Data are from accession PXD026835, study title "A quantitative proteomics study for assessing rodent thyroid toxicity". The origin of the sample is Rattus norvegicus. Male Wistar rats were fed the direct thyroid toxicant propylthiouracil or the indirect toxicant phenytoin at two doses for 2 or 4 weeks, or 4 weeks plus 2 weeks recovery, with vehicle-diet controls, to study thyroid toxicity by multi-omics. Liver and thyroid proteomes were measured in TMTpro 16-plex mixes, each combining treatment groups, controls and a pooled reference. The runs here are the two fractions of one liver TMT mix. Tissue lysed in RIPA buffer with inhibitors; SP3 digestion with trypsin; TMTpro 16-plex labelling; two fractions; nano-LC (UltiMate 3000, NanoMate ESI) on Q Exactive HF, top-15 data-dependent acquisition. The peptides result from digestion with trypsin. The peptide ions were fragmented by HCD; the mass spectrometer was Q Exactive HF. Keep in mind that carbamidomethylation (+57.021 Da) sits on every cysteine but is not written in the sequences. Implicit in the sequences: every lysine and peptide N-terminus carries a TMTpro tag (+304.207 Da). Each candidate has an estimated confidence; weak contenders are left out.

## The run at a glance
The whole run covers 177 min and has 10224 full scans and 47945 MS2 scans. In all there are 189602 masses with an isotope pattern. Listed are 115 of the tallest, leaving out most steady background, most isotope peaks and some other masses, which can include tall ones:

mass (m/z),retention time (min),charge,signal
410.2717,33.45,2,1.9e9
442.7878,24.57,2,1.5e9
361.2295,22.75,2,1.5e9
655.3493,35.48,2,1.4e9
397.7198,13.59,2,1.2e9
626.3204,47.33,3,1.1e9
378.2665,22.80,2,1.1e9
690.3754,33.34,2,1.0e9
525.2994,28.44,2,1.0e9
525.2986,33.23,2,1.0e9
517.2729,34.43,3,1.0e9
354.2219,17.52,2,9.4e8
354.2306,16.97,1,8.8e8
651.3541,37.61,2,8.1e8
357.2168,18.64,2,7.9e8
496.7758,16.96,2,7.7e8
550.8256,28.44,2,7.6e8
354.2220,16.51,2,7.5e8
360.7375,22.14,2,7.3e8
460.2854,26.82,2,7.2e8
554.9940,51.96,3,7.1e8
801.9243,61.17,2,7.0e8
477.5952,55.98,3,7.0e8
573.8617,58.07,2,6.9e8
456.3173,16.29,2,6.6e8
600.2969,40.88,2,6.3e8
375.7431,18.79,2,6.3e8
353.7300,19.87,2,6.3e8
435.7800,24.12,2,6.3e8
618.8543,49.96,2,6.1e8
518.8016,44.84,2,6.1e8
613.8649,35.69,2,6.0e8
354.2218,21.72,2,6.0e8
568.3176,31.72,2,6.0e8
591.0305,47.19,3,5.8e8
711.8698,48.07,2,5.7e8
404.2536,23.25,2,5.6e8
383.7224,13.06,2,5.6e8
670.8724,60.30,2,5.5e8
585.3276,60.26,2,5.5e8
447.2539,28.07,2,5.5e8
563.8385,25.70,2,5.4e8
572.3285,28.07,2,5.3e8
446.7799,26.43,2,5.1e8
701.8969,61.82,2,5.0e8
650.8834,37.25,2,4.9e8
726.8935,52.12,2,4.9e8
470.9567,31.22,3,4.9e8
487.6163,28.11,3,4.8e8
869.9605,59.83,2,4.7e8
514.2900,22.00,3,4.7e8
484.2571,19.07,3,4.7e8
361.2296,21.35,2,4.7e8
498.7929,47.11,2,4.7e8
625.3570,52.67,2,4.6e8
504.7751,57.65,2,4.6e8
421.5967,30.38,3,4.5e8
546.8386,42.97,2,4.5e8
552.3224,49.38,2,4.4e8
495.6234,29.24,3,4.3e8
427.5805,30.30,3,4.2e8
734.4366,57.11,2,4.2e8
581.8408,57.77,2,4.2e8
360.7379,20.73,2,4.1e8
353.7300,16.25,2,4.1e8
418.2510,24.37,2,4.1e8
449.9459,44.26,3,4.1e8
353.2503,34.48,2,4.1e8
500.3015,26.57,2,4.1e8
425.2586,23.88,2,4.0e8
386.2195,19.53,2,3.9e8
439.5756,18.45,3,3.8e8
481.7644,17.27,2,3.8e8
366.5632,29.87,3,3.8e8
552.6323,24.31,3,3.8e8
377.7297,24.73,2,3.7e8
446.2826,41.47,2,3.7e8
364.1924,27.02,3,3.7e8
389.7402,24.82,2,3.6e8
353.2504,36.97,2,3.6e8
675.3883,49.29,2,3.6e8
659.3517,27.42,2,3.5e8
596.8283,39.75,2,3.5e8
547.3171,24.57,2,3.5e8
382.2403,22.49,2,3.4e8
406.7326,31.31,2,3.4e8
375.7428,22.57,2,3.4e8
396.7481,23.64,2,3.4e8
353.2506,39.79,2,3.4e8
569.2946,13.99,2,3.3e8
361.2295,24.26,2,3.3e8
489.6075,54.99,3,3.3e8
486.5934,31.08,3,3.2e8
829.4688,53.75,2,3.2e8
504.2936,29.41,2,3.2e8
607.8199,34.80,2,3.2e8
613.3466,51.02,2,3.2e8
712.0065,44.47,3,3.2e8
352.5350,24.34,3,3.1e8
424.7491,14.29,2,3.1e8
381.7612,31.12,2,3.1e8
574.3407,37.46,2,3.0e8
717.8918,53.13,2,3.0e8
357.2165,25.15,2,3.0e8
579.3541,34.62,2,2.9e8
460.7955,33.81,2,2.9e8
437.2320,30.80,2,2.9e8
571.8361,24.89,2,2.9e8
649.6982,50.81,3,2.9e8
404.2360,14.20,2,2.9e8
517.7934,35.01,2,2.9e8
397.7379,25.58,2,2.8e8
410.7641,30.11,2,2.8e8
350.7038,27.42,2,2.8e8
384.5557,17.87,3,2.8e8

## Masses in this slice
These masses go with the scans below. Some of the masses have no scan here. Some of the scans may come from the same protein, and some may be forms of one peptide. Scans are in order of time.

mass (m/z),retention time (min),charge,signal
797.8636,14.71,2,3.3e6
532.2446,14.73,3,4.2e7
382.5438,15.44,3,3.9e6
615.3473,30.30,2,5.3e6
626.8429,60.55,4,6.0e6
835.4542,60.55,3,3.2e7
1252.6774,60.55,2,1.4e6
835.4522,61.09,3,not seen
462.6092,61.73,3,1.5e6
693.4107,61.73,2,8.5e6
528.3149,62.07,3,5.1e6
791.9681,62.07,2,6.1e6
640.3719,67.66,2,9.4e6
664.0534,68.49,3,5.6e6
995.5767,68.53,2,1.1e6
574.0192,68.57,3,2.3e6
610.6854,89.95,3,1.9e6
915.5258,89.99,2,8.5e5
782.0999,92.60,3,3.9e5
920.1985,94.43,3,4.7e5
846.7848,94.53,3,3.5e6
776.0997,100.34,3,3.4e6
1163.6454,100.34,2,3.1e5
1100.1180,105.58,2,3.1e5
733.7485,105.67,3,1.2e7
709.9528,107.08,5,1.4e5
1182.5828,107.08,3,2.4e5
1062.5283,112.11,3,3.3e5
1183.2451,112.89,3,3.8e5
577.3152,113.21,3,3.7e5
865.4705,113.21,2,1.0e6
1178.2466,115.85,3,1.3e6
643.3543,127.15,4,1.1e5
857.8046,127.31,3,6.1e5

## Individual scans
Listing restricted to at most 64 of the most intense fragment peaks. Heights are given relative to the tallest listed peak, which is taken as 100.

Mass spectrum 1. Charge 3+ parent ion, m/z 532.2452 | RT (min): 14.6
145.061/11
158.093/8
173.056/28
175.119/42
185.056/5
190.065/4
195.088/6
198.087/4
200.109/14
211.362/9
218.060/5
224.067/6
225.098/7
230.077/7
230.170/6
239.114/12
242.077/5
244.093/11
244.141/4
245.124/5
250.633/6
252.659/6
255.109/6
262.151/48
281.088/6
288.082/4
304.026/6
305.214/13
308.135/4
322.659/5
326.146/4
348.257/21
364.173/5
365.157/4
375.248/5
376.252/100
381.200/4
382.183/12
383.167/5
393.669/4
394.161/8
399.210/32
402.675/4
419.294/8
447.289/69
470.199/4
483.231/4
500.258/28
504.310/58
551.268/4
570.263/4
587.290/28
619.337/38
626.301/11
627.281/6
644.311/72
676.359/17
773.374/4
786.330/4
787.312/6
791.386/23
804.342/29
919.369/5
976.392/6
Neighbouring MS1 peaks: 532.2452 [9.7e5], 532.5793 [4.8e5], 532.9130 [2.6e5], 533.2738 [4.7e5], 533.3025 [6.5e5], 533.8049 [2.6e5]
Match: AAGDGDCGSTHSR
How sure: secure, 99%
Source protein: Triokinase/FMN cyclase (Tkfc, Q4KLZ6)
Marked peaks: internal GS at 145.061, y1-NH3 at 158.093, internal GD at 173.056, y1 at 175.119, internal CG-CO at 190.065, y3^2 at 200.109, internal CG at 218.060, internal HS at 225.098, internal GDG at 230.077, internal TH at 239.114, internal AGD at 244.093, y2-H2O at 244.141, y2-NH3 at 245.124, y4^2 at 250.633, y2 at 262.151, internal DGD at 288.082, cleaved tag at 305.214, internal STH-H2O at 308.135, y6^2 at 322.659, internal STH at 326.146, a1 at 348.257, b1 at 376.252, y3-H2O at 381.200, y3-NH3 at 382.183, internal GSTH at 383.167, y7-H2O^2 at 393.669, y7-NH3^2 at 394.161, y3 at 399.210, y7^2 at 402.675, a2 at 419.294, b2 at 447.289, y4-NH3 at 483.231, y4 at 500.258, b3 at 504.310, y5-NH3 at 570.263, y5 at 587.290, b4 at 619.337, y6-H2O at 626.301, y6-NH3 at 627.281, y6 at 644.311, b5 at 676.359, b6-H2O at 773.374, y7-H2O at 786.330, y7-NH3 at 787.312, b6 at 791.386, y7 at 804.342, y8 at 919.369, y9 at 976.392

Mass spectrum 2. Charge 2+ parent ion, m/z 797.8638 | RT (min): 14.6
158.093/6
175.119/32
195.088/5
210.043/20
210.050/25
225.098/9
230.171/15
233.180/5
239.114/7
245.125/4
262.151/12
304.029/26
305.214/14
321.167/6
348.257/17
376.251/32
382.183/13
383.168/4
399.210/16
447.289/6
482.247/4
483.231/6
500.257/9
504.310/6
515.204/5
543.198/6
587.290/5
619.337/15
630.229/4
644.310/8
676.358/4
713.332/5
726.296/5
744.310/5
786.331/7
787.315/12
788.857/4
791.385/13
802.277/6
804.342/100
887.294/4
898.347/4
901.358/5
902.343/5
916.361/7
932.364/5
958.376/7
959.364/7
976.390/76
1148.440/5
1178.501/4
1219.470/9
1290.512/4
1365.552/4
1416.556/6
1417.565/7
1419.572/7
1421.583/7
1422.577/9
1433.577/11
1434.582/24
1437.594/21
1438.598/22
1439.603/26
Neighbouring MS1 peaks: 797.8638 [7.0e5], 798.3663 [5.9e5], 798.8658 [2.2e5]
Same neutral mass as scan 1, at another charge and at about the same time. The peaks in common include scan 1's y1, y2, y3, y4, y5, y6, y7 and y9.
Match: AAGDGDCGSTHSR
How sure: secure, 99%
Source protein: Triokinase/FMN cyclase (Tkfc, Q4KLZ6)
Marked peaks: y1-NH3 at 158.093, y1 at 175.119, internal HS at 225.098, internal TH at 239.114, y2-NH3 at 245.125, y2 at 262.151, cleaved tag at 305.214, a1 at 348.257, b1 at 376.251, y3-NH3 at 382.183, internal GSTH at 383.168, y3 at 399.210, b2 at 447.289, y4-H2O at 482.247, y4-NH3 at 483.231, y4 at 500.257, b3 at 504.310, y5 at 587.290, b4 at 619.337, y6 at 644.310, b5 at 676.358, y7-H2O at 786.331, y7-NH3 at 787.315, p-H2O^2 at 788.857, b6 at 791.385, y7 at 804.342, y8-H2O at 901.358, y8-NH3 at 902.343, y9-H2O at 958.376, y9-NH3 at 959.364, y9 at 976.390, y11 at 1148.440, b10-H2O at 1178.501, y12 at 1219.470

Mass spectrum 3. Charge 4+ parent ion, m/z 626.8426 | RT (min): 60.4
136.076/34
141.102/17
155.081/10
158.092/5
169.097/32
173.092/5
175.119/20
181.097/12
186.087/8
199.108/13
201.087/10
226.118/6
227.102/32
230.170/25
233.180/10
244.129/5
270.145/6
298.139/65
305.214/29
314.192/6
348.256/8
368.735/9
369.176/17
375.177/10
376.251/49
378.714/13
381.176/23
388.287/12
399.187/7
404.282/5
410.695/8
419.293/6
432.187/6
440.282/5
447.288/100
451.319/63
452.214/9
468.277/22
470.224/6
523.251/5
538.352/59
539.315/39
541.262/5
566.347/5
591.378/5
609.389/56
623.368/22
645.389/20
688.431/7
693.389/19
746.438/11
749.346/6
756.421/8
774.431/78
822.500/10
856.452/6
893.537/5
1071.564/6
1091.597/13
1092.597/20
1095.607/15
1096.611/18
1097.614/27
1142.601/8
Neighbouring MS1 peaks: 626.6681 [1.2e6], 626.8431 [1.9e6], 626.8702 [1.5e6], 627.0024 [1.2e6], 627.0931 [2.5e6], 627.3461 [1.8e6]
Match: AAPTEPAEAPEATAAGGVASK
How sure: secure, 99%
Source protein: Triokinase/FMN cyclase (Tkfc, Q4KLZ6)
Marked peaks: internal AGG at 186.087, internal ATA-H2O at 226.118, internal ATA at 244.129, internal APT at 270.145, internal EPA at 298.139, cleaved tag at 305.214, a1 at 348.256, internal PAEA at 369.176, b1 at 376.251, internal APTE at 399.187, a2 at 419.293, b2 at 447.288, y1 at 451.319, internal PEATA at 470.224, y2 at 538.352, internal PEATAA at 541.262, y3-H2O at 591.378, y3 at 609.389, b4 at 645.389, a5 at 746.438, b5-H2O at 756.421, b5 at 774.431, y6 at 822.500, y7 at 893.537, b8 at 1071.564, b9 at 1142.601

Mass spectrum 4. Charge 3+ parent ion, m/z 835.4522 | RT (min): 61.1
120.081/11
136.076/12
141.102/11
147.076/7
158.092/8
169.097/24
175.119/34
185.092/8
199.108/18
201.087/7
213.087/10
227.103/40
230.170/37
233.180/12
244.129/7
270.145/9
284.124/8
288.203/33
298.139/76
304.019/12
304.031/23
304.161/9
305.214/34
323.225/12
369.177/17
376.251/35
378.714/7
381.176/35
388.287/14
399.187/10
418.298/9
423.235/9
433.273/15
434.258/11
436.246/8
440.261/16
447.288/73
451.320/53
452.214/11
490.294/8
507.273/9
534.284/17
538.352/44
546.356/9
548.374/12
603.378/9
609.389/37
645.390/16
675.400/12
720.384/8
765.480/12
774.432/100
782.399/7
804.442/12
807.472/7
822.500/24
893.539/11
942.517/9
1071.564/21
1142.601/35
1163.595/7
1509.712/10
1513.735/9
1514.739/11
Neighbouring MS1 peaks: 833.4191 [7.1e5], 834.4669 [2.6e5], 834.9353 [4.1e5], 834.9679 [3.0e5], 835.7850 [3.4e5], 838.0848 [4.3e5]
The same neutral mass as scan 3, in a different charge state. The peaks in common include that scan's b5, b8, b9, y1, y2, y3, y6 and y7.
Match: AAPTEPAEAPEATAAGGVASK
How sure: secure, 99%
Source protein: Triokinase/FMN cyclase (Tkfc, Q4KLZ6)
Marked peaks: internal ATA at 244.129, internal APT at 270.145, internal EPA at 298.139, cleaved tag at 305.214, internal PAEA at 369.177, b1 at 376.251, internal APTE at 399.187, b2 at 447.288, y1 at 451.320, y2 at 538.352, y3 at 609.389, b4 at 645.390, y5 at 765.480, b5 at 774.432, y6 at 822.500, y7 at 893.539, b7 at 942.517, b8 at 1071.564, b9 at 1142.601

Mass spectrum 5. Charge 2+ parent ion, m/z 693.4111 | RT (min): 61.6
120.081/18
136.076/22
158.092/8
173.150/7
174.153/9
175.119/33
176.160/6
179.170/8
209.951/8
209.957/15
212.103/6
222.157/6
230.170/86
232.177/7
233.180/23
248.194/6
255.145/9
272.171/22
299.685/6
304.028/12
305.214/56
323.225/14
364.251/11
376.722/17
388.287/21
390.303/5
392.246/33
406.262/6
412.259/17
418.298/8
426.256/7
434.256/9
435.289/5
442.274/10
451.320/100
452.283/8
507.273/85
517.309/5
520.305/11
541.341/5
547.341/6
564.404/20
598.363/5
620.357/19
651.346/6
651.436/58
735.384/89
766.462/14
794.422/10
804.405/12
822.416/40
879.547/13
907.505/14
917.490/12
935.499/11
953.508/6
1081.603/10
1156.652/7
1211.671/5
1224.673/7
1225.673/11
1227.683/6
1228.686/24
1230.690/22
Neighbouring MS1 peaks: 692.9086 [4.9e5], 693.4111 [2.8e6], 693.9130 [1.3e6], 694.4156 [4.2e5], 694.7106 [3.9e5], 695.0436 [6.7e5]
Match: SDLDSLK
How sure: secure, 99%
Source protein: Triokinase/FMN cyclase (Tkfc, Q4KLZ6)
Marked peaks: cleaved tag at 305.214, a1 at 364.251, b1 at 392.246, y1 at 451.320, b2 at 507.273, y2 at 564.404, b3 at 620.357, y3 at 651.436, b4 at 735.384, y4 at 766.462, a5 at 794.422, b5-H2O at 804.405, b5 at 822.416, y5 at 879.547, a6 at 907.505, b6-H2O at 917.490, b6 at 935.499

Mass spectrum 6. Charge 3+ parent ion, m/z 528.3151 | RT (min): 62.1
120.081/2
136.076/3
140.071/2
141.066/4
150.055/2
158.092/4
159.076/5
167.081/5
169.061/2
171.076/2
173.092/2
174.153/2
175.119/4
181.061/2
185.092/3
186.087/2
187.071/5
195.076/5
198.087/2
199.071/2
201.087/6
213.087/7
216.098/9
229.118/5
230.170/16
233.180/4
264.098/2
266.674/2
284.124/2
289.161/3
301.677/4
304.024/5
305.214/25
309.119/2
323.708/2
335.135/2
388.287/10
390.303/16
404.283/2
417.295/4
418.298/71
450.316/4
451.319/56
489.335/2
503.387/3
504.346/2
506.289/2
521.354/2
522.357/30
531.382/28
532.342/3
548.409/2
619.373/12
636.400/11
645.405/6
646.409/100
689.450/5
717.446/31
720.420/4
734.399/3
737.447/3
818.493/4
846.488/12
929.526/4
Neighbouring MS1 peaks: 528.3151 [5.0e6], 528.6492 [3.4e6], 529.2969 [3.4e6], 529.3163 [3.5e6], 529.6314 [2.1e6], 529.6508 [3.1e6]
Match: LIDAETNAK
How sure: secure, 99%
Source protein: Triokinase/FMN cyclase (Tkfc, Q4KLZ6)
Marked peaks: internal NA-CO at 158.092, internal DA-CO at 159.076, internal AE-CO at 173.092, internal NA at 186.087, internal DA at 187.071, internal TN-H2O at 198.087, internal AE at 201.087, internal TN at 216.098, internal ID at 229.118, cleaved tag at 305.214, a1 at 390.303, b1 at 418.298, y1 at 451.319, a2 at 503.387, y2-H2O at 504.346, y2 at 522.357, b2 at 531.382, y3-NH3 at 619.373, y3 at 636.400, b3 at 646.409, a4 at 689.450, b4 at 717.446, y4-NH3 at 720.420, y4 at 737.447, a5 at 818.493, b5 at 846.488, b6-H2O at 929.526

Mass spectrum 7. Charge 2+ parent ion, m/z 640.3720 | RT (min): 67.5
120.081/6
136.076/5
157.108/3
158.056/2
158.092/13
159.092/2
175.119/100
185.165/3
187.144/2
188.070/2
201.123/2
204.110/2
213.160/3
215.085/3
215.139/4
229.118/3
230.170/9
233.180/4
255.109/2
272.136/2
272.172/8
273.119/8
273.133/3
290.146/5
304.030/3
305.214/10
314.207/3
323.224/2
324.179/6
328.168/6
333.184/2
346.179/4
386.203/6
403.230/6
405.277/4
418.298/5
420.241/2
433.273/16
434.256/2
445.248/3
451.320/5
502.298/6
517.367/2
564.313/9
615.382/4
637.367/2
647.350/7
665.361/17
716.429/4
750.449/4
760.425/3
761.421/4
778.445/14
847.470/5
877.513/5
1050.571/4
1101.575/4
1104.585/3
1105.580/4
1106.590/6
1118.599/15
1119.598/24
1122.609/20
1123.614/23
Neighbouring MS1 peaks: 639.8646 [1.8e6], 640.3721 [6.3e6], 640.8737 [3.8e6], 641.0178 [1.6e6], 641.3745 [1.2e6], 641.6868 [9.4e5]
Match: QMTLVLDR
How sure: secure, 99%
Source protein: Triokinase/FMN cyclase (Tkfc, Q4KLZ6)
Marked peaks: y1-H2O at 157.108, y1-NH3 at 158.092, y1 at 175.119, internal LV-CO at 185.165, internal TL-CO at 187.144, internal LD-CO at 201.123, internal LV at 213.160, internal TL at 215.139, internal LD at 229.118, y2-H2O at 272.136, y2-NH3 at 273.119, y2 at 290.146, cleaved tag at 305.214, internal TLV at 314.207, internal MTL-H2O at 328.168, internal MTL at 346.179, y3-NH3 at 386.203, y3 at 403.230, a1 at 405.277, b1 at 433.273, internal MTLV at 445.248, y4 at 502.298, b2 at 564.313, y5 at 615.382, a3 at 637.367, b3-H2O at 647.350, b3 at 665.361, y6 at 716.429, a4 at 750.449, b4-NH3 at 761.421, b4 at 778.445, y7 at 847.470, b5 at 877.513

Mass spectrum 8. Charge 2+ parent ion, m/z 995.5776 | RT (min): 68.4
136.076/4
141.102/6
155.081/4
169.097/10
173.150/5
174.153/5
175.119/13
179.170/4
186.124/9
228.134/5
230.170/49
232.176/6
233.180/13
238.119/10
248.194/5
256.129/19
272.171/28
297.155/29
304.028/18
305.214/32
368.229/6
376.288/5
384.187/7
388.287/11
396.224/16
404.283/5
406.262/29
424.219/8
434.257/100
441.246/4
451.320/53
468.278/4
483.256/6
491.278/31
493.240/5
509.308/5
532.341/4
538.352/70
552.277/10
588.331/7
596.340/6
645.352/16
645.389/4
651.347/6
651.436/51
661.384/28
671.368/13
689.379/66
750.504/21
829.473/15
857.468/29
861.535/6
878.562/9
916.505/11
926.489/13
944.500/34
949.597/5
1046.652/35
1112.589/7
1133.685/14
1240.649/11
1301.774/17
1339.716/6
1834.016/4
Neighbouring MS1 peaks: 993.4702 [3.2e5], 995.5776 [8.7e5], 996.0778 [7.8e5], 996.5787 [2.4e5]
Match: EGPTPASPAQVLSK
How sure: secure, 99%
Source protein: Triokinase/FMN cyclase (Tkfc, Q4KLZ6)
Marked peaks: internal PA-CO at 141.102, internal GP at 155.081, internal PA at 169.097, internal QV at 228.134, internal GPT-H2O at 238.119, internal GPT at 256.129, internal PAQ at 297.155, cleaved tag at 305.214, internal SPAQ at 384.187, internal PAQV at 396.224, a1 at 406.262, internal PASPA at 424.219, b1 at 434.257, y1 at 451.320, b2 at 491.278, internal PAQVL at 509.308, y2 at 538.352, internal PASPAQ at 552.277, b3 at 588.331, internal PAQVLS at 596.340, y3 at 651.436, a4 at 661.384, b4-H2O at 671.368, b4 at 689.379, y4 at 750.504, a6 at 829.473, b6 at 857.468, y5-NH3 at 861.535, y5 at 878.562, a7 at 916.505, b7-H2O at 926.489, b7 at 944.500, y6 at 949.597, y7 at 1046.652, b9 at 1112.589, y8 at 1133.685, b10 at 1240.649, y10 at 1301.774, b11 at 1339.716

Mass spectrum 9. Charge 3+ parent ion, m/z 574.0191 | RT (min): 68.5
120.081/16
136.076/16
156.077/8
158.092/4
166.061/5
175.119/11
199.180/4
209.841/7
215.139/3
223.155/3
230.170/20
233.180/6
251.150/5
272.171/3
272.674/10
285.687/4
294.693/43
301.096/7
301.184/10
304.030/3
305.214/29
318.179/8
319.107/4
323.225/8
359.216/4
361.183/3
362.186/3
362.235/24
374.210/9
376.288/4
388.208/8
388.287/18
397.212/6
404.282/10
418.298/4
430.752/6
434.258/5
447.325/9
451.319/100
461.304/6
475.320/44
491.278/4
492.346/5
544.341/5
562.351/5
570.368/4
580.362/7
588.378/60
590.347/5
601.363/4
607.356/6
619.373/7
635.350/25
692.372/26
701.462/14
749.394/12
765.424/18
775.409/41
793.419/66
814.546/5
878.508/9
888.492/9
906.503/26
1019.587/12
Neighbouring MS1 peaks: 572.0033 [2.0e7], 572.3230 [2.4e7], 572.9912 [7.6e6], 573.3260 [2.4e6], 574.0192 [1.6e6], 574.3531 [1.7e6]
Match: GLCGTILIHK
How sure: secure, 99%
Source protein: Triokinase/FMN cyclase (Tkfc, Q4KLZ6)
Marked peaks: internal TI at 215.139, internal IH-CO at 223.155, internal IH at 251.150, y2^2 at 294.693, internal CGT-H2O at 301.096, cleaved tag at 305.214, internal CGT at 319.107, b1 at 362.235, a2 at 447.325, y1 at 451.319, b2 at 475.320, y2-H2O at 570.368, y2 at 588.378, a3 at 607.356, b3 at 635.350, b4 at 692.372, y3 at 701.462, a5 at 765.424, b5-H2O at 775.409, b5 at 793.419, y4 at 814.546, a6 at 878.508, b6-H2O at 888.492, b6 at 906.503, b7 at 1019.587

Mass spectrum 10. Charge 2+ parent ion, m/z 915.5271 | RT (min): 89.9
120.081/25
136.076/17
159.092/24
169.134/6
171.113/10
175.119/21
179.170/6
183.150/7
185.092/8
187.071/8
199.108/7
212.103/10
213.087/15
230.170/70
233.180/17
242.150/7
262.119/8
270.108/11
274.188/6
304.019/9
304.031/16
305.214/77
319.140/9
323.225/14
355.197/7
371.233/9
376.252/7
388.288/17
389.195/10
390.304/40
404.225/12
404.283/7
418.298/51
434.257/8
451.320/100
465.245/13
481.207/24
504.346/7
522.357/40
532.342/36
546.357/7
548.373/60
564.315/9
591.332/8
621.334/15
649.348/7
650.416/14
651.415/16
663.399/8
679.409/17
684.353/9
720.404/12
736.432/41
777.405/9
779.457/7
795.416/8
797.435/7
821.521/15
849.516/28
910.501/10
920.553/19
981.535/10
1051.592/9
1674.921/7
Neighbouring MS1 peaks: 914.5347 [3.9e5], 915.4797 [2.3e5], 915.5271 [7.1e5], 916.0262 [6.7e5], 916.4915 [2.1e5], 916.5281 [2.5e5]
Match: LNFGLAMEQAK
How sure: secure, 99%
Source protein: Triokinase/FMN cyclase (Tkfc, Q4KLZ6)
Marked peaks: imm(F) at 120.081, internal GL at 171.113, internal GLA at 242.150, internal NF at 262.119, cleaved tag at 305.214, internal NFG at 319.140, a1 at 390.304, b1 at 418.298, y1 at 451.320, a2 at 504.346, y2 at 522.357, b2 at 532.342, y3 at 650.416, a3 at 651.415, b3 at 679.409, b4 at 736.432, y4 at 779.457, a5 at 821.521, b5 at 849.516, y5 at 910.501, b6 at 920.553, y6 at 981.535, b7 at 1051.592

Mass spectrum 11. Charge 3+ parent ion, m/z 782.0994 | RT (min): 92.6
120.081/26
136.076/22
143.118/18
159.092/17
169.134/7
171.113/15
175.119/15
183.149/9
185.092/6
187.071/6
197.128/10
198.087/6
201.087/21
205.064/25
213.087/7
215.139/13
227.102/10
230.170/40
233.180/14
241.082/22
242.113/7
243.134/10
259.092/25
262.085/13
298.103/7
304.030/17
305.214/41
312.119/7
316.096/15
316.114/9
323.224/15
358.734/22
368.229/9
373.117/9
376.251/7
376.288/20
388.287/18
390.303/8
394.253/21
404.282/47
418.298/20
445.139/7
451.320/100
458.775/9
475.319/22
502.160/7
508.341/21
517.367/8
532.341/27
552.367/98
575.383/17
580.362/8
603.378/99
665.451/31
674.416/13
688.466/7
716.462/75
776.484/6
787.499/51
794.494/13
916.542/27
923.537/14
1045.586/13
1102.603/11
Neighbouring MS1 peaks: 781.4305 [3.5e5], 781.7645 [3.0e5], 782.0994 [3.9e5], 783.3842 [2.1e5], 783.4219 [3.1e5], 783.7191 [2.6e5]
Match: VAGALAEEGM(+15.99)GLEEITK isolated at M+2
How sure: secure, 99%
Source protein: Triokinase/FMN cyclase (Tkfc, Q4KLZ6)
Marked peaks: internal GL-CO at 143.118, internal GL at 171.113, internal EG at 187.071, internal IT-H2O at 197.128, internal AE at 201.087, internal GM(+15.99) at 205.064, internal IT at 215.139, internal EE-H2O at 241.082, internal LE at 243.134, internal EE at 259.092, internal GM(+15.99)G at 262.085, internal EEG-H2O at 298.103, cleaved tag at 305.214, internal EEG at 316.114, a1 at 376.288, b1 at 404.282, y1 at 451.320, b2 at 475.319, b3 at 532.341, y2 at 552.367, a4 at 575.383, b4 at 603.378, y3 at 665.451, a5 at 688.466, b5 at 716.462, y4-H2O at 776.484, b6 at 787.499, y4 at 794.494, b7 at 916.542, y5 at 923.537, b8 at 1045.586, b9 at 1102.603

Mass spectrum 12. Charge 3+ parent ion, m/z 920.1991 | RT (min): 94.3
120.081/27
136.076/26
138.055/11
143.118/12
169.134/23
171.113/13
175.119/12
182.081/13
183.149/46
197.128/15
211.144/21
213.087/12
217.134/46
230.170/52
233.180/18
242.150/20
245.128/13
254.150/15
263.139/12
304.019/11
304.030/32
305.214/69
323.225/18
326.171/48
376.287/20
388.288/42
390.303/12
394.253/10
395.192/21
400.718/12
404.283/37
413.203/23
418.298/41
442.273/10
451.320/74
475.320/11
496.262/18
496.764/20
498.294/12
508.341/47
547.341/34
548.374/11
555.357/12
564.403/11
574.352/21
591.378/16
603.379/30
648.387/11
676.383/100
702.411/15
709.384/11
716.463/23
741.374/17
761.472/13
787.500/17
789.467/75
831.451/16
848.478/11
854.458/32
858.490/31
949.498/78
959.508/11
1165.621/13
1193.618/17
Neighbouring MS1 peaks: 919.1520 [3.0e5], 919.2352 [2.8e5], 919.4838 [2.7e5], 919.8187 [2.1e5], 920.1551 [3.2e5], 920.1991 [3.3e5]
Match: VAGALAEEGMGLEEITKK
How sure: probable, 90%
Source protein: Triokinase/FMN cyclase (Tkfc, Q4KLZ6)
Marked peaks: cleaved tag at 305.214, a1 at 376.287, b1 at 404.283, y1 at 451.320, b2 at 475.320, b4 at 603.379, b5 at 716.463, b6 at 787.500

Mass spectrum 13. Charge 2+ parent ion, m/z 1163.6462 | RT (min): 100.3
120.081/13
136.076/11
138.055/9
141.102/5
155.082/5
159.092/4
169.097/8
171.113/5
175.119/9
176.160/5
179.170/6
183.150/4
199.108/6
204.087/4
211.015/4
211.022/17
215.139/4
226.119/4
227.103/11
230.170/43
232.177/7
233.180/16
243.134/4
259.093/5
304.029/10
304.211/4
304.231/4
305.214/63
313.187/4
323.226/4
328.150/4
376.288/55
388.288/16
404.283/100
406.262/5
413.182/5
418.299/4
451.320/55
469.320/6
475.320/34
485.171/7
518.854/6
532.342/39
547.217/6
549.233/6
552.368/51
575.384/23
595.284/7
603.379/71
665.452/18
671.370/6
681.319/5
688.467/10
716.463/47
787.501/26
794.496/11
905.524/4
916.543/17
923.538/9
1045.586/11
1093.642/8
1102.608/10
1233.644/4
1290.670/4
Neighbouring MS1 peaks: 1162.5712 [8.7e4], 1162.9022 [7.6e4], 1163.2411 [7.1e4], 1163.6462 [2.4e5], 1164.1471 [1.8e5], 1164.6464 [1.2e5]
Against scan 12, this peptide measures about 432.30 Da lighter. Recurring here: scan 12's b1, b2, b4, b5, b6 and y1.
Match: VAGALAEEGMGLEEITK
How sure: secure, 99%
Source protein: Triokinase/FMN cyclase (Tkfc, Q4KLZ6)
Marked peaks: internal GL at 171.113, internal IT at 215.139, internal LE at 243.134, internal EE at 259.093, cleaved tag at 305.214, internal AGAL at 313.187, a1 at 376.288, b1 at 404.283, y1 at 451.320, b2 at 475.320, b3 at 532.342, y2 at 552.368, a4 at 575.384, b4 at 603.379, y3 at 665.452, a5 at 688.467, b5 at 716.463, b6 at 787.501, y4 at 794.496, y5-H2O at 905.524, b7 at 916.543, y5 at 923.538, b8 at 1045.586, y7 at 1093.642, b9 at 1102.608, b10 at 1233.644, b11 at 1290.670

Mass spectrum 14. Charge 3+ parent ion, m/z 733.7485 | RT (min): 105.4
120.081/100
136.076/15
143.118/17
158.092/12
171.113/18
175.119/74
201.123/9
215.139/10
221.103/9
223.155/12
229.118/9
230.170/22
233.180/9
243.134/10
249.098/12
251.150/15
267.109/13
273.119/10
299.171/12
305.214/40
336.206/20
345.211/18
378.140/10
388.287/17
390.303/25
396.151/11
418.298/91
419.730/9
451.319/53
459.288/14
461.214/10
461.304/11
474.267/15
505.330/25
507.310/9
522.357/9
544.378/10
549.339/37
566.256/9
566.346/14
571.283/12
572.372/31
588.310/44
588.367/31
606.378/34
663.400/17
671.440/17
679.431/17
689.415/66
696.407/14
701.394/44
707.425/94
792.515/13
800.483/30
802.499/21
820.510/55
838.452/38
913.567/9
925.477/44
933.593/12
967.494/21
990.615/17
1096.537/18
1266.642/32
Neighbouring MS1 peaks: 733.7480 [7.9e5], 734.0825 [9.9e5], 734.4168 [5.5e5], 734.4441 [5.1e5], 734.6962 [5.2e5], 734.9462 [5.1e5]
Match: ISTTLIGLEEHLNALDR
How sure: secure, 99%
Source protein: Triokinase/FMN cyclase (Tkfc, Q4KLZ6)
Marked peaks: internal IG-CO at 143.118, y1-NH3 at 158.092, internal IG at 171.113, y1 at 175.119, internal LD-CO at 201.123, internal TL at 215.139, internal HL-CO at 223.155, internal LD at 229.118, internal LE at 243.134, internal EH-H2O at 249.098, internal HL at 251.150, internal EH at 267.109, y2-NH3 at 273.119, internal LNA at 299.171, cleaved tag at 305.214, internal EEH-H2O at 378.140, a1 at 390.303, internal EEH at 396.151, b1 at 418.298, y7^2 at 419.730, y4 at 474.267, b2 at 505.330, y5-NH3 at 571.283, y5 at 588.310, b3-H2O at 588.367, b3 at 606.378, a4 at 679.431, b4-H2O at 689.415, y6 at 701.394, b4 at 707.425, a5 at 792.515, b5-H2O at 802.499, b5 at 820.510, y7 at 838.452, b6 at 933.593, y8 at 967.494, b7 at 990.615, y9 at 1096.537, y11 at 1266.642

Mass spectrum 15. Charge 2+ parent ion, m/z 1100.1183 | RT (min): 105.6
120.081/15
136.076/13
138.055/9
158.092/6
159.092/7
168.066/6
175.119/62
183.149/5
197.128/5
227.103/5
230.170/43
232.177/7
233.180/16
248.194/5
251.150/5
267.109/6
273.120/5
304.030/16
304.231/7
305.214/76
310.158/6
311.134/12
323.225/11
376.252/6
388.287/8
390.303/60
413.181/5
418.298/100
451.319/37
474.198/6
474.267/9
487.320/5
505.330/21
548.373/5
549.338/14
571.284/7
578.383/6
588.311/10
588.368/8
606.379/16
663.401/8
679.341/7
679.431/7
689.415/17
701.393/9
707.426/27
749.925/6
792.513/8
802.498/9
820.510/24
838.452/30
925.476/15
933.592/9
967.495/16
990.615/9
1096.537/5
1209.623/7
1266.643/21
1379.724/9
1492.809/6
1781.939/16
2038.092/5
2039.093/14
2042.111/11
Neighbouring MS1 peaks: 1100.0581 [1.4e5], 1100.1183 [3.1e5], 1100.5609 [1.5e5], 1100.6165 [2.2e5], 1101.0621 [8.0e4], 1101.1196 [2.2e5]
Same neutral mass as scan 14, at another charge and at about the same time. Shared peaks include that scan's y1, y4, y5, y6, y7, y8, y9 and y11.
Match: ISTTLIGLEEHLNALDR
How sure: secure, 99%
Source protein: Triokinase/FMN cyclase (Tkfc, Q4KLZ6)
Marked peaks: y1-NH3 at 158.092, y1 at 175.119, internal HL at 251.150, internal EH at 267.109, y2-NH3 at 273.120, cleaved tag at 305.214, a1 at 390.303, b1 at 418.298, y4 at 474.267, b2-H2O at 487.320, b2 at 505.330, y5-NH3 at 571.284, a3 at 578.383, y5 at 588.311, b3-H2O at 588.368, b3 at 606.379, a4 at 679.431, b4-H2O at 689.415, y6 at 701.393, b4 at 707.426, b11^2 at 749.925, a5 at 792.513, b5-H2O at 802.498, b5 at 820.510, y7 at 838.452, b6 at 933.592, y8 at 967.495, b7 at 990.615, y9 at 1096.537, y10 at 1209.623, y11 at 1266.643, y12 at 1379.724, y13 at 1492.809, y16 at 1781.939

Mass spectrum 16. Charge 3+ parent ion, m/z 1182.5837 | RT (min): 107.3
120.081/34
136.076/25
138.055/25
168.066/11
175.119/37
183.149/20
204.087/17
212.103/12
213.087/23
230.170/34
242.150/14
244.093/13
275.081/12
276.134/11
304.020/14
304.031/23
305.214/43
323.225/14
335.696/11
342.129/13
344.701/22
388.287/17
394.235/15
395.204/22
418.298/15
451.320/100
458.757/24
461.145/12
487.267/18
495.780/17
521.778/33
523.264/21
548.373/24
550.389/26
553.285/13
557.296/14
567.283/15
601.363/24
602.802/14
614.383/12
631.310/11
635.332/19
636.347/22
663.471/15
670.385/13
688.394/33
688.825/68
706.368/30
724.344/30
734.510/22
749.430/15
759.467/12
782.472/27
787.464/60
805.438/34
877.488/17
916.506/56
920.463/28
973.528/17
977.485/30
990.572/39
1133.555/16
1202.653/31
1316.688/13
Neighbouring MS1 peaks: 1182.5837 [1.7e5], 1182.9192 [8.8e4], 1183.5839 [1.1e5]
Match: M(+15.99)VNSVEGCAGDALAGFVACNPDLQLLQGYR
How sure: probable, 90%
Source protein: Triokinase/FMN cyclase (Tkfc, Q4KLZ6)
Marked peaks: imm(F) at 120.081, imm(Y) at 136.076, y1 at 175.119, cleaved tag at 305.214, y3 at 395.204, y4 at 523.264, b3-CH4SO at 601.363, y5 at 636.347, b4-CH4SO at 688.394, y6 at 749.430, b5-CH4SO at 787.464, y7 at 877.488, b6-CH4SO at 916.506, b7-CH4SO at 973.528, y8 at 990.572, b8-CH4SO at 1133.555, y10 at 1202.653, y11 at 1316.688

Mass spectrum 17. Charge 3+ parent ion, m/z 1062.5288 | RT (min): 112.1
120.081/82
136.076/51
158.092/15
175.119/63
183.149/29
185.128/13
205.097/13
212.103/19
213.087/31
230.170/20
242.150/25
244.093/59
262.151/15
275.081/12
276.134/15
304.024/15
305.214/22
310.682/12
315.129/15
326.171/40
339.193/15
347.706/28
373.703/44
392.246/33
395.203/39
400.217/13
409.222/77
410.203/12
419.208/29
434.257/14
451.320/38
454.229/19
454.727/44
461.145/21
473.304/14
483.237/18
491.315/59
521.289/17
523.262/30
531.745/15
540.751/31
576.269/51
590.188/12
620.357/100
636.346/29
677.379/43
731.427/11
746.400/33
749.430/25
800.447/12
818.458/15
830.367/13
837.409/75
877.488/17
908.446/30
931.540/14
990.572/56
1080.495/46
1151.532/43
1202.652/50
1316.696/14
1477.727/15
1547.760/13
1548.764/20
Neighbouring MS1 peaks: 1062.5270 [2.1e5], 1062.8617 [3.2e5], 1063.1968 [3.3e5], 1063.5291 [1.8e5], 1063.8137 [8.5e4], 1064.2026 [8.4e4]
Compared with scan 16, this peptide measures about 360.16 Da lighter. Recurring here: scan 16's y3, y4, y5, y6, y7, y8, y10 and y11.
Match: SVEGCAGDALAGFVACNPDLQLLQGYR
How sure: secure, 99%
Source protein: Triokinase/FMN cyclase (Tkfc, Q4KLZ6)
Marked peaks: imm(F) at 120.081, imm(Y) at 136.076, y1-NH3 at 158.092, y1 at 175.119, internal AL at 185.128, internal GF at 205.097, internal NP at 212.103, internal PD at 213.087, internal LQ at 242.150, internal AGD at 244.093, internal CN at 275.081, internal AGF at 276.134, cleaved tag at 305.214, internal AGDA at 315.129, internal PDL at 326.171, b1 at 392.246, y3 at 395.203, internal PDLQ at 454.229, b2-H2O at 473.304, b2 at 491.315, y4 at 523.262, b3 at 620.357, y5 at 636.346, b4 at 677.379, y6 at 749.430, b5 at 837.409, y7 at 877.488, b6 at 908.446, y8 at 990.572, b8 at 1080.495, b9 at 1151.532, y10 at 1202.652, y11 at 1316.696, y13 at 1547.760, y13 M+1 at 1548.764

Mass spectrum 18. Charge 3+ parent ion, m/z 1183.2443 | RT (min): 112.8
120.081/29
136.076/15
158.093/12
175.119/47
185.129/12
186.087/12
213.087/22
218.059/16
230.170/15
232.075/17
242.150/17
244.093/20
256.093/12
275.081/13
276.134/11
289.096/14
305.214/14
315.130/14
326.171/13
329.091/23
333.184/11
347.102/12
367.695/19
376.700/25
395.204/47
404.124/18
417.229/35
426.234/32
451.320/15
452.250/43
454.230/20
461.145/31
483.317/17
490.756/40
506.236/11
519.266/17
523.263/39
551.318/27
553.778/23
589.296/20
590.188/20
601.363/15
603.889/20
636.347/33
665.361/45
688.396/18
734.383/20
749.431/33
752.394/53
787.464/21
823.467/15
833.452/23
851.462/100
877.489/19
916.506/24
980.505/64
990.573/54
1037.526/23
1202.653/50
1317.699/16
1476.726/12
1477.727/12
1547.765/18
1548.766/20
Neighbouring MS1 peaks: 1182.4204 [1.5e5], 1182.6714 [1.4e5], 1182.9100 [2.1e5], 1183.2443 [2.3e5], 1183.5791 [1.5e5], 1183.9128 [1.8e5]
Match: M(+15.99)VNSVEGCAGDALAGFVACNPDLQLLQGYR isolated at M+2
How sure: secure, 98%
Source protein: Triokinase/FMN cyclase (Tkfc, Q4KLZ6)
Marked peaks: imm(F) at 120.081, imm(Y) at 136.076, y1-NH3 at 158.093, y1 at 175.119, internal AL at 185.129, internal QG at 186.087, internal PD at 213.087, internal GC at 218.059, internal CA at 232.075, internal LQ at 242.150, internal AGD at 244.093, internal CN at 275.081, internal AGF at 276.134, internal GCA at 289.096, cleaved tag at 305.214, internal AGDA at 315.130, internal PDL at 326.171, internal EGC-H2O at 329.091, internal EGC at 347.102, y3 at 395.204, internal CAGD at 404.124, b1 at 452.250, internal PDLQ at 454.230, y4-NH3 at 506.236, y4 at 523.263, b2 at 551.318, b3-CH4SO at 601.363, y5 at 636.347, b3 at 665.361, b4-CH4SO at 688.396, b4-H2O at 734.383, y6 at 749.431, b4 at 752.394, b5-CH4SO at 787.464, a5 at 823.467, b5-H2O at 833.452, b5 at 851.462, y7 at 877.489, b6-CH4SO at 916.506, b6 at 980.505, y8 at 990.573, b7 at 1037.526, y10 at 1202.653, y12 at 1476.726, y12 M+1 at 1477.727, y13 at 1547.765, y13 M+1 at 1548.766

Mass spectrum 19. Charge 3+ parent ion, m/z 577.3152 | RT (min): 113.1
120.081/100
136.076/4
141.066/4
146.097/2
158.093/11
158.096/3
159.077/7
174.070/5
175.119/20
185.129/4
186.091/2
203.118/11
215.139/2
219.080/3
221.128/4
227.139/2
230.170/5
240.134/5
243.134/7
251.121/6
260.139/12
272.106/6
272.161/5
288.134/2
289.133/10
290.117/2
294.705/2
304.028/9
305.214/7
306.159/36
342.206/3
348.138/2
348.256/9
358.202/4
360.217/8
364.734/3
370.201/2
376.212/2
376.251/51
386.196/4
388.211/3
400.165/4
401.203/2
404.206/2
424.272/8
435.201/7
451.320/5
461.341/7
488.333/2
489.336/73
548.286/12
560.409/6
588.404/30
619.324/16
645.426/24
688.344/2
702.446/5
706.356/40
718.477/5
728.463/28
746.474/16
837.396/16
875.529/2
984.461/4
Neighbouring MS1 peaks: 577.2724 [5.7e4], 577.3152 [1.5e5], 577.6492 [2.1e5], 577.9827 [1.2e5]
Match: ALVGTFMSALEMR
How sure: secure, 99%
Source protein: Triokinase/FMN cyclase (Tkfc, Q4KLZ6)
Marked peaks: imm(F) at 120.081, internal GT-H2O at 141.066, y1-NH3 at 158.093, internal GT at 159.077, y1 at 175.119, internal AL at 185.129, internal LE-CO at 215.139, internal MS at 219.080, internal LE at 243.134, internal MSA-H2O at 272.106, internal SAL at 272.161, y2-NH3 at 289.133, internal MSA at 290.117, cleaved tag at 305.214, y2 at 306.159, a1 at 348.256, b1 at 376.251, internal SALE at 401.203, y3 at 435.201, a2 at 461.341, b2 at 489.336, y4 at 548.286, a3 at 560.409, b3 at 588.404, y5 at 619.324, b4 at 645.426, y6-H2O at 688.344, y6 at 706.356, a5 at 718.477, b5-H2O at 728.463, b5 at 746.474, y7 at 837.396, b6-H2O at 875.529, y8 at 984.461

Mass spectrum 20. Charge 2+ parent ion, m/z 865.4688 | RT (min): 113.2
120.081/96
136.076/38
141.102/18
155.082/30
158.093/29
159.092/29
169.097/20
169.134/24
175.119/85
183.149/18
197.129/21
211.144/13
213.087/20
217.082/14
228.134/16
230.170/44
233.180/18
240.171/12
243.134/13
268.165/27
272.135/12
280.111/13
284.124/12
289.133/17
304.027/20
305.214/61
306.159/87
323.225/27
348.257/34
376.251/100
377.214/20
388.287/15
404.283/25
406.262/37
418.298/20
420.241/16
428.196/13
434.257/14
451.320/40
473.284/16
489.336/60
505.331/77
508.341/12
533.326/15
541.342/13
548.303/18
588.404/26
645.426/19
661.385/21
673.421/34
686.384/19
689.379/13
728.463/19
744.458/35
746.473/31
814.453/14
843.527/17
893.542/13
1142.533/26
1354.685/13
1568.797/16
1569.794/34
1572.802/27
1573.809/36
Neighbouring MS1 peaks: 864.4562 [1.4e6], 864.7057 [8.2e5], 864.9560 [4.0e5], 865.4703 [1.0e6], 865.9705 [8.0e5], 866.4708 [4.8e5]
Same neutral mass as scan 19, at another charge and at about the same time. Recurring here: that scan's b1, b2, b3, b4, b5, y1 and y2.
Match: ALVGTFMSALEMR
How sure: secure, 99%
Source protein: Triokinase/FMN cyclase (Tkfc, Q4KLZ6)
Marked peaks: imm(F) at 120.081, y1-NH3 at 158.093, y1 at 175.119, y2-NH3 at 289.133, cleaved tag at 305.214, y2 at 306.159, a1 at 348.257, b1 at 376.251, b2 at 489.336, b3 at 588.404, b4 at 645.426, b5-H2O at 728.463, b5 at 746.473, b6 at 893.542, y10 at 1142.533, y12 at 1354.685

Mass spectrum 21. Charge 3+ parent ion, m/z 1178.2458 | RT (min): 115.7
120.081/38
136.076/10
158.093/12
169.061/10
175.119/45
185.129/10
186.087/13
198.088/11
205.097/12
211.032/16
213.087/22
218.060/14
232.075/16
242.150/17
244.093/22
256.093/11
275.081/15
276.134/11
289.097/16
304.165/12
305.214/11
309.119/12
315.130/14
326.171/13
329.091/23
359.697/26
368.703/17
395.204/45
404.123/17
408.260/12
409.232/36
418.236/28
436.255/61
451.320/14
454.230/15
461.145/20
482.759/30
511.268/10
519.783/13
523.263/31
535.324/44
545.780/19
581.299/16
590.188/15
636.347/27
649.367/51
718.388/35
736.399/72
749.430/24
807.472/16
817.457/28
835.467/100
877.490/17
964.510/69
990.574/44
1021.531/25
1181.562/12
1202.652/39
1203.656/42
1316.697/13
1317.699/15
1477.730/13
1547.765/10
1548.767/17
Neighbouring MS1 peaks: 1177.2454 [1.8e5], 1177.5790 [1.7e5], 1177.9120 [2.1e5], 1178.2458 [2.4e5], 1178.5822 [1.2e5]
Match: MVNSVEGCAGDALAGFVACNPDLQLLQGYR isolated at M+3
How sure: probable, 95%
Competing matches: MVNSVEGCAGDALAGFVACN(+0.98)PDLQLLQGYR isolated at M+2, outside chance, 5%
Source protein: Triokinase/FMN cyclase (Tkfc, Q4KLZ6)
Marked peaks, taking the likeliest candidate: imm(F) at 120.081, imm(Y) at 136.076, y1-NH3 at 158.093, y1 at 175.119, internal AL at 185.129, internal QG at 186.087, internal GF at 205.097, internal PD at 213.087, internal GC at 218.060, internal CA at 232.075, internal LQ at 242.150, internal AGD at 244.093, internal CN at 275.081, internal AGF at 276.134, internal GCA at 289.097, internal GFV at 304.165, cleaved tag at 305.214, internal AGDA at 315.130, internal PDL at 326.171, y3 at 395.204, internal CAGD at 404.123, a1 at 408.260, b1 at 436.255, internal PDLQ at 454.230, y4 at 523.263, b2 at 535.324, y5 at 636.347, b3 at 649.367, b4-H2O at 718.388, b4 at 736.399, y6 at 749.430, a5 at 807.472, b5-H2O at 817.457, b5 at 835.467, y7 at 877.490, b6 at 964.510, y8 at 990.574, b7 at 1021.531, b8 at 1181.562, y10 at 1202.652, y10 M+1 at 1203.656, y11 at 1316.697, y11 M+1 at 1317.699, y13 at 1547.765, y13 M+1 at 1548.767

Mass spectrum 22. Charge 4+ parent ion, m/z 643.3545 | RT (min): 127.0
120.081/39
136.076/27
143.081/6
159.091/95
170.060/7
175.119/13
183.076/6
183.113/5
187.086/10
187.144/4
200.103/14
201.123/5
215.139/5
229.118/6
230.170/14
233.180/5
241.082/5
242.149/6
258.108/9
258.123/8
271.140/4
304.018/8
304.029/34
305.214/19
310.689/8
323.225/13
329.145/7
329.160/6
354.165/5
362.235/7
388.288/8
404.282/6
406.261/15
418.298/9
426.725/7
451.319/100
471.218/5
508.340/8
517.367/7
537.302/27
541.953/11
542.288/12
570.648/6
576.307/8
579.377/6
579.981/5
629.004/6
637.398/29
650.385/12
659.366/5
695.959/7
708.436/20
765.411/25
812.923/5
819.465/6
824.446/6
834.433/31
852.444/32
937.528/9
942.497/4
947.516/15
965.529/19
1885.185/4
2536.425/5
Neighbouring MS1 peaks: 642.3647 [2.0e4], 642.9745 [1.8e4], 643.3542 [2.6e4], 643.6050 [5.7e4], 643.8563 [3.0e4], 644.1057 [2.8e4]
Match: TMLDSLWAAAQELQAWK
How sure: secure, 99%
Source protein: Triokinase/FMN cyclase (Tkfc, Q4KLZ6)
Marked peaks: internal AA at 143.081, imm(W) at 159.091, internal SL-H2O at 183.113, internal AQ at 200.103, internal SL at 201.123, internal LD at 229.118, internal LQ at 242.149, internal QE at 258.108, internal WA at 258.123, internal AAQ at 271.140, cleaved tag at 305.214, y2-NH3^2 at 310.689, internal AQE at 329.145, internal WAA at 329.160, b1 at 406.261, y1 at 451.319, b2 at 537.302, y2 at 637.398, b3 at 650.385, y3 at 708.436, b4 at 765.411, y4-NH3 at 819.465, a5 at 824.446, b5-H2O at 834.433, b5 at 852.444, a6 at 937.528, b6-H2O at 947.516, b6 at 965.529

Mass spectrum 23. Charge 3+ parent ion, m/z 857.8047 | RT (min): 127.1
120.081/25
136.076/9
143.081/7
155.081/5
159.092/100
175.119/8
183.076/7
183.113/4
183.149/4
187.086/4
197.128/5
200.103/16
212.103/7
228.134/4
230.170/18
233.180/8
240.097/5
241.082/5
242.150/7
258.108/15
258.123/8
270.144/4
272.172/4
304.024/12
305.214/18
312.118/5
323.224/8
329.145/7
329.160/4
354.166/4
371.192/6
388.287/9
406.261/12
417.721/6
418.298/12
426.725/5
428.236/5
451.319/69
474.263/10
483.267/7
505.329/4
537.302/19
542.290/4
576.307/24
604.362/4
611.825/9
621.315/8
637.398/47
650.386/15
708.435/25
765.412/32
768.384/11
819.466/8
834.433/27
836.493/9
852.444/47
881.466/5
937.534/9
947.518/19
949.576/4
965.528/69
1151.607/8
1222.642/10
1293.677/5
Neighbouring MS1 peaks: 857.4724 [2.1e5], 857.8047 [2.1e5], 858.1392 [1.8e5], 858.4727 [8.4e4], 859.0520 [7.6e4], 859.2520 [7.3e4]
Match: TMLDSLWAAAQELQAWK isolated at M+1
How sure: secure, 99%
Source protein: Triokinase/FMN cyclase (Tkfc, Q4KLZ6)
Marked peaks: internal AA at 143.081, imm(W) at 159.092, internal AQ at 200.103, internal QE-H2O at 240.097, internal LQ at 242.150, internal QE at 258.108, internal WA at 258.123, cleaved tag at 305.214, internal AQE at 329.145, internal WAA at 329.160, internal QEL at 371.192, b1 at 406.261, y1 at 451.319, b2 at 537.302, y2 at 637.398, b3 at 650.386, y3 at 708.435, b4 at 765.412, y4-NH3 at 819.466, b5-H2O at 834.433, y4 at 836.493, b5 at 852.444, a6 at 937.534, b6-H2O at 947.518, y5 at 949.576, b6 at 965.528, b7 at 1151.607, b8 at 1222.642, b9 at 1293.677

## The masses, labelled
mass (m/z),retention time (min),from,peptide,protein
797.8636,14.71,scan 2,AAGDGDCGSTHSR,Tkfc
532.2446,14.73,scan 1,AAGDGDCGSTHSR,Tkfc
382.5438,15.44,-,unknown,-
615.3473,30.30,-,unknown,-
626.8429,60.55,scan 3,AAPTEPAEAPEATAAGGVASK,Tkfc
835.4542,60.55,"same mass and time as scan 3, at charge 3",AAPTEPAEAPEATAAGGVASK,Tkfc
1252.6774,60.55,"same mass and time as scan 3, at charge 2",AAPTEPAEAPEATAAGGVASK,Tkfc
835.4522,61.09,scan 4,AAPTEPAEAPEATAAGGVASK,Tkfc
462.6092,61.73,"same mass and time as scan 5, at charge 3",SDLDSLK,Tkfc
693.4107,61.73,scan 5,SDLDSLK,Tkfc
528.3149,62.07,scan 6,LIDAETNAK,Tkfc
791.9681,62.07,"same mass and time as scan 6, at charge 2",LIDAETNAK,Tkfc
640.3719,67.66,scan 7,QMTLVLDR,Tkfc
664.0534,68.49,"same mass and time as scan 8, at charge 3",EGPTPASPAQVLSK,Tkfc
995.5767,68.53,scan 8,EGPTPASPAQVLSK,Tkfc
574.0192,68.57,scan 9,GLCGTILIHK,Tkfc
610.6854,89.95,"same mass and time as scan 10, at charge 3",LNFGLAMEQAK,Tkfc
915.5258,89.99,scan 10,LNFGLAMEQAK,Tkfc
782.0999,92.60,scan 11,VAGALAEEGM(+15.99)GLEEITK isolated at M+2,Tkfc
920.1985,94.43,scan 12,VAGALAEEGMGLEEITKK,Tkfc
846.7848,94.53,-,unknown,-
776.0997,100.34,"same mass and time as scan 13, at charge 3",VAGALAEEGMGLEEITK,Tkfc
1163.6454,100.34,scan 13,VAGALAEEGMGLEEITK,Tkfc
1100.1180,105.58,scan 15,ISTTLIGLEEHLNALDR,Tkfc
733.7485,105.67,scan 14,ISTTLIGLEEHLNALDR,Tkfc
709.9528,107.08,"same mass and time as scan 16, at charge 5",M(+15.99)VNSVEGCAGDALAGFVACNPDLQLLQGYR,Tkfc
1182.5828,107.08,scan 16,M(+15.99)VNSVEGCAGDALAGFVACNPDLQLLQGYR,Tkfc
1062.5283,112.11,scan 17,SVEGCAGDALAGFVACNPDLQLLQGYR,Tkfc
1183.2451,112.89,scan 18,M(+15.99)VNSVEGCAGDALAGFVACNPDLQLLQGYR isolated at M+2,Tkfc
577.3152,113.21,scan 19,ALVGTFMSALEMR,Tkfc
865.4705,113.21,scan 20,ALVGTFMSALEMR,Tkfc
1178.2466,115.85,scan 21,MVNSVEGCAGDALAGFVACNPDLQLLQGYR isolated at M+3,Tkfc
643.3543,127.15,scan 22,TMLDSLWAAAQELQAWK,Tkfc
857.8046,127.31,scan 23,TMLDSLWAAAQELQAWK isolated at M+1,Tkfc

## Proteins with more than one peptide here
- Scans 1, 2, 3, 4, 5, 6, 7, 8, 9, 10, 11, 12, 13, 14, 15, 16, 17, 18, 19, 20, 21, 22 and 23: 15 peptides of Triokinase/FMN cyclase (Tkfc, Q4KLZ6). These scans cover residues 6-35, 40-46, 116-126, 153-180, 298-310, 326-334, 352-410, 421-434 and 494-510 of its 578 residues.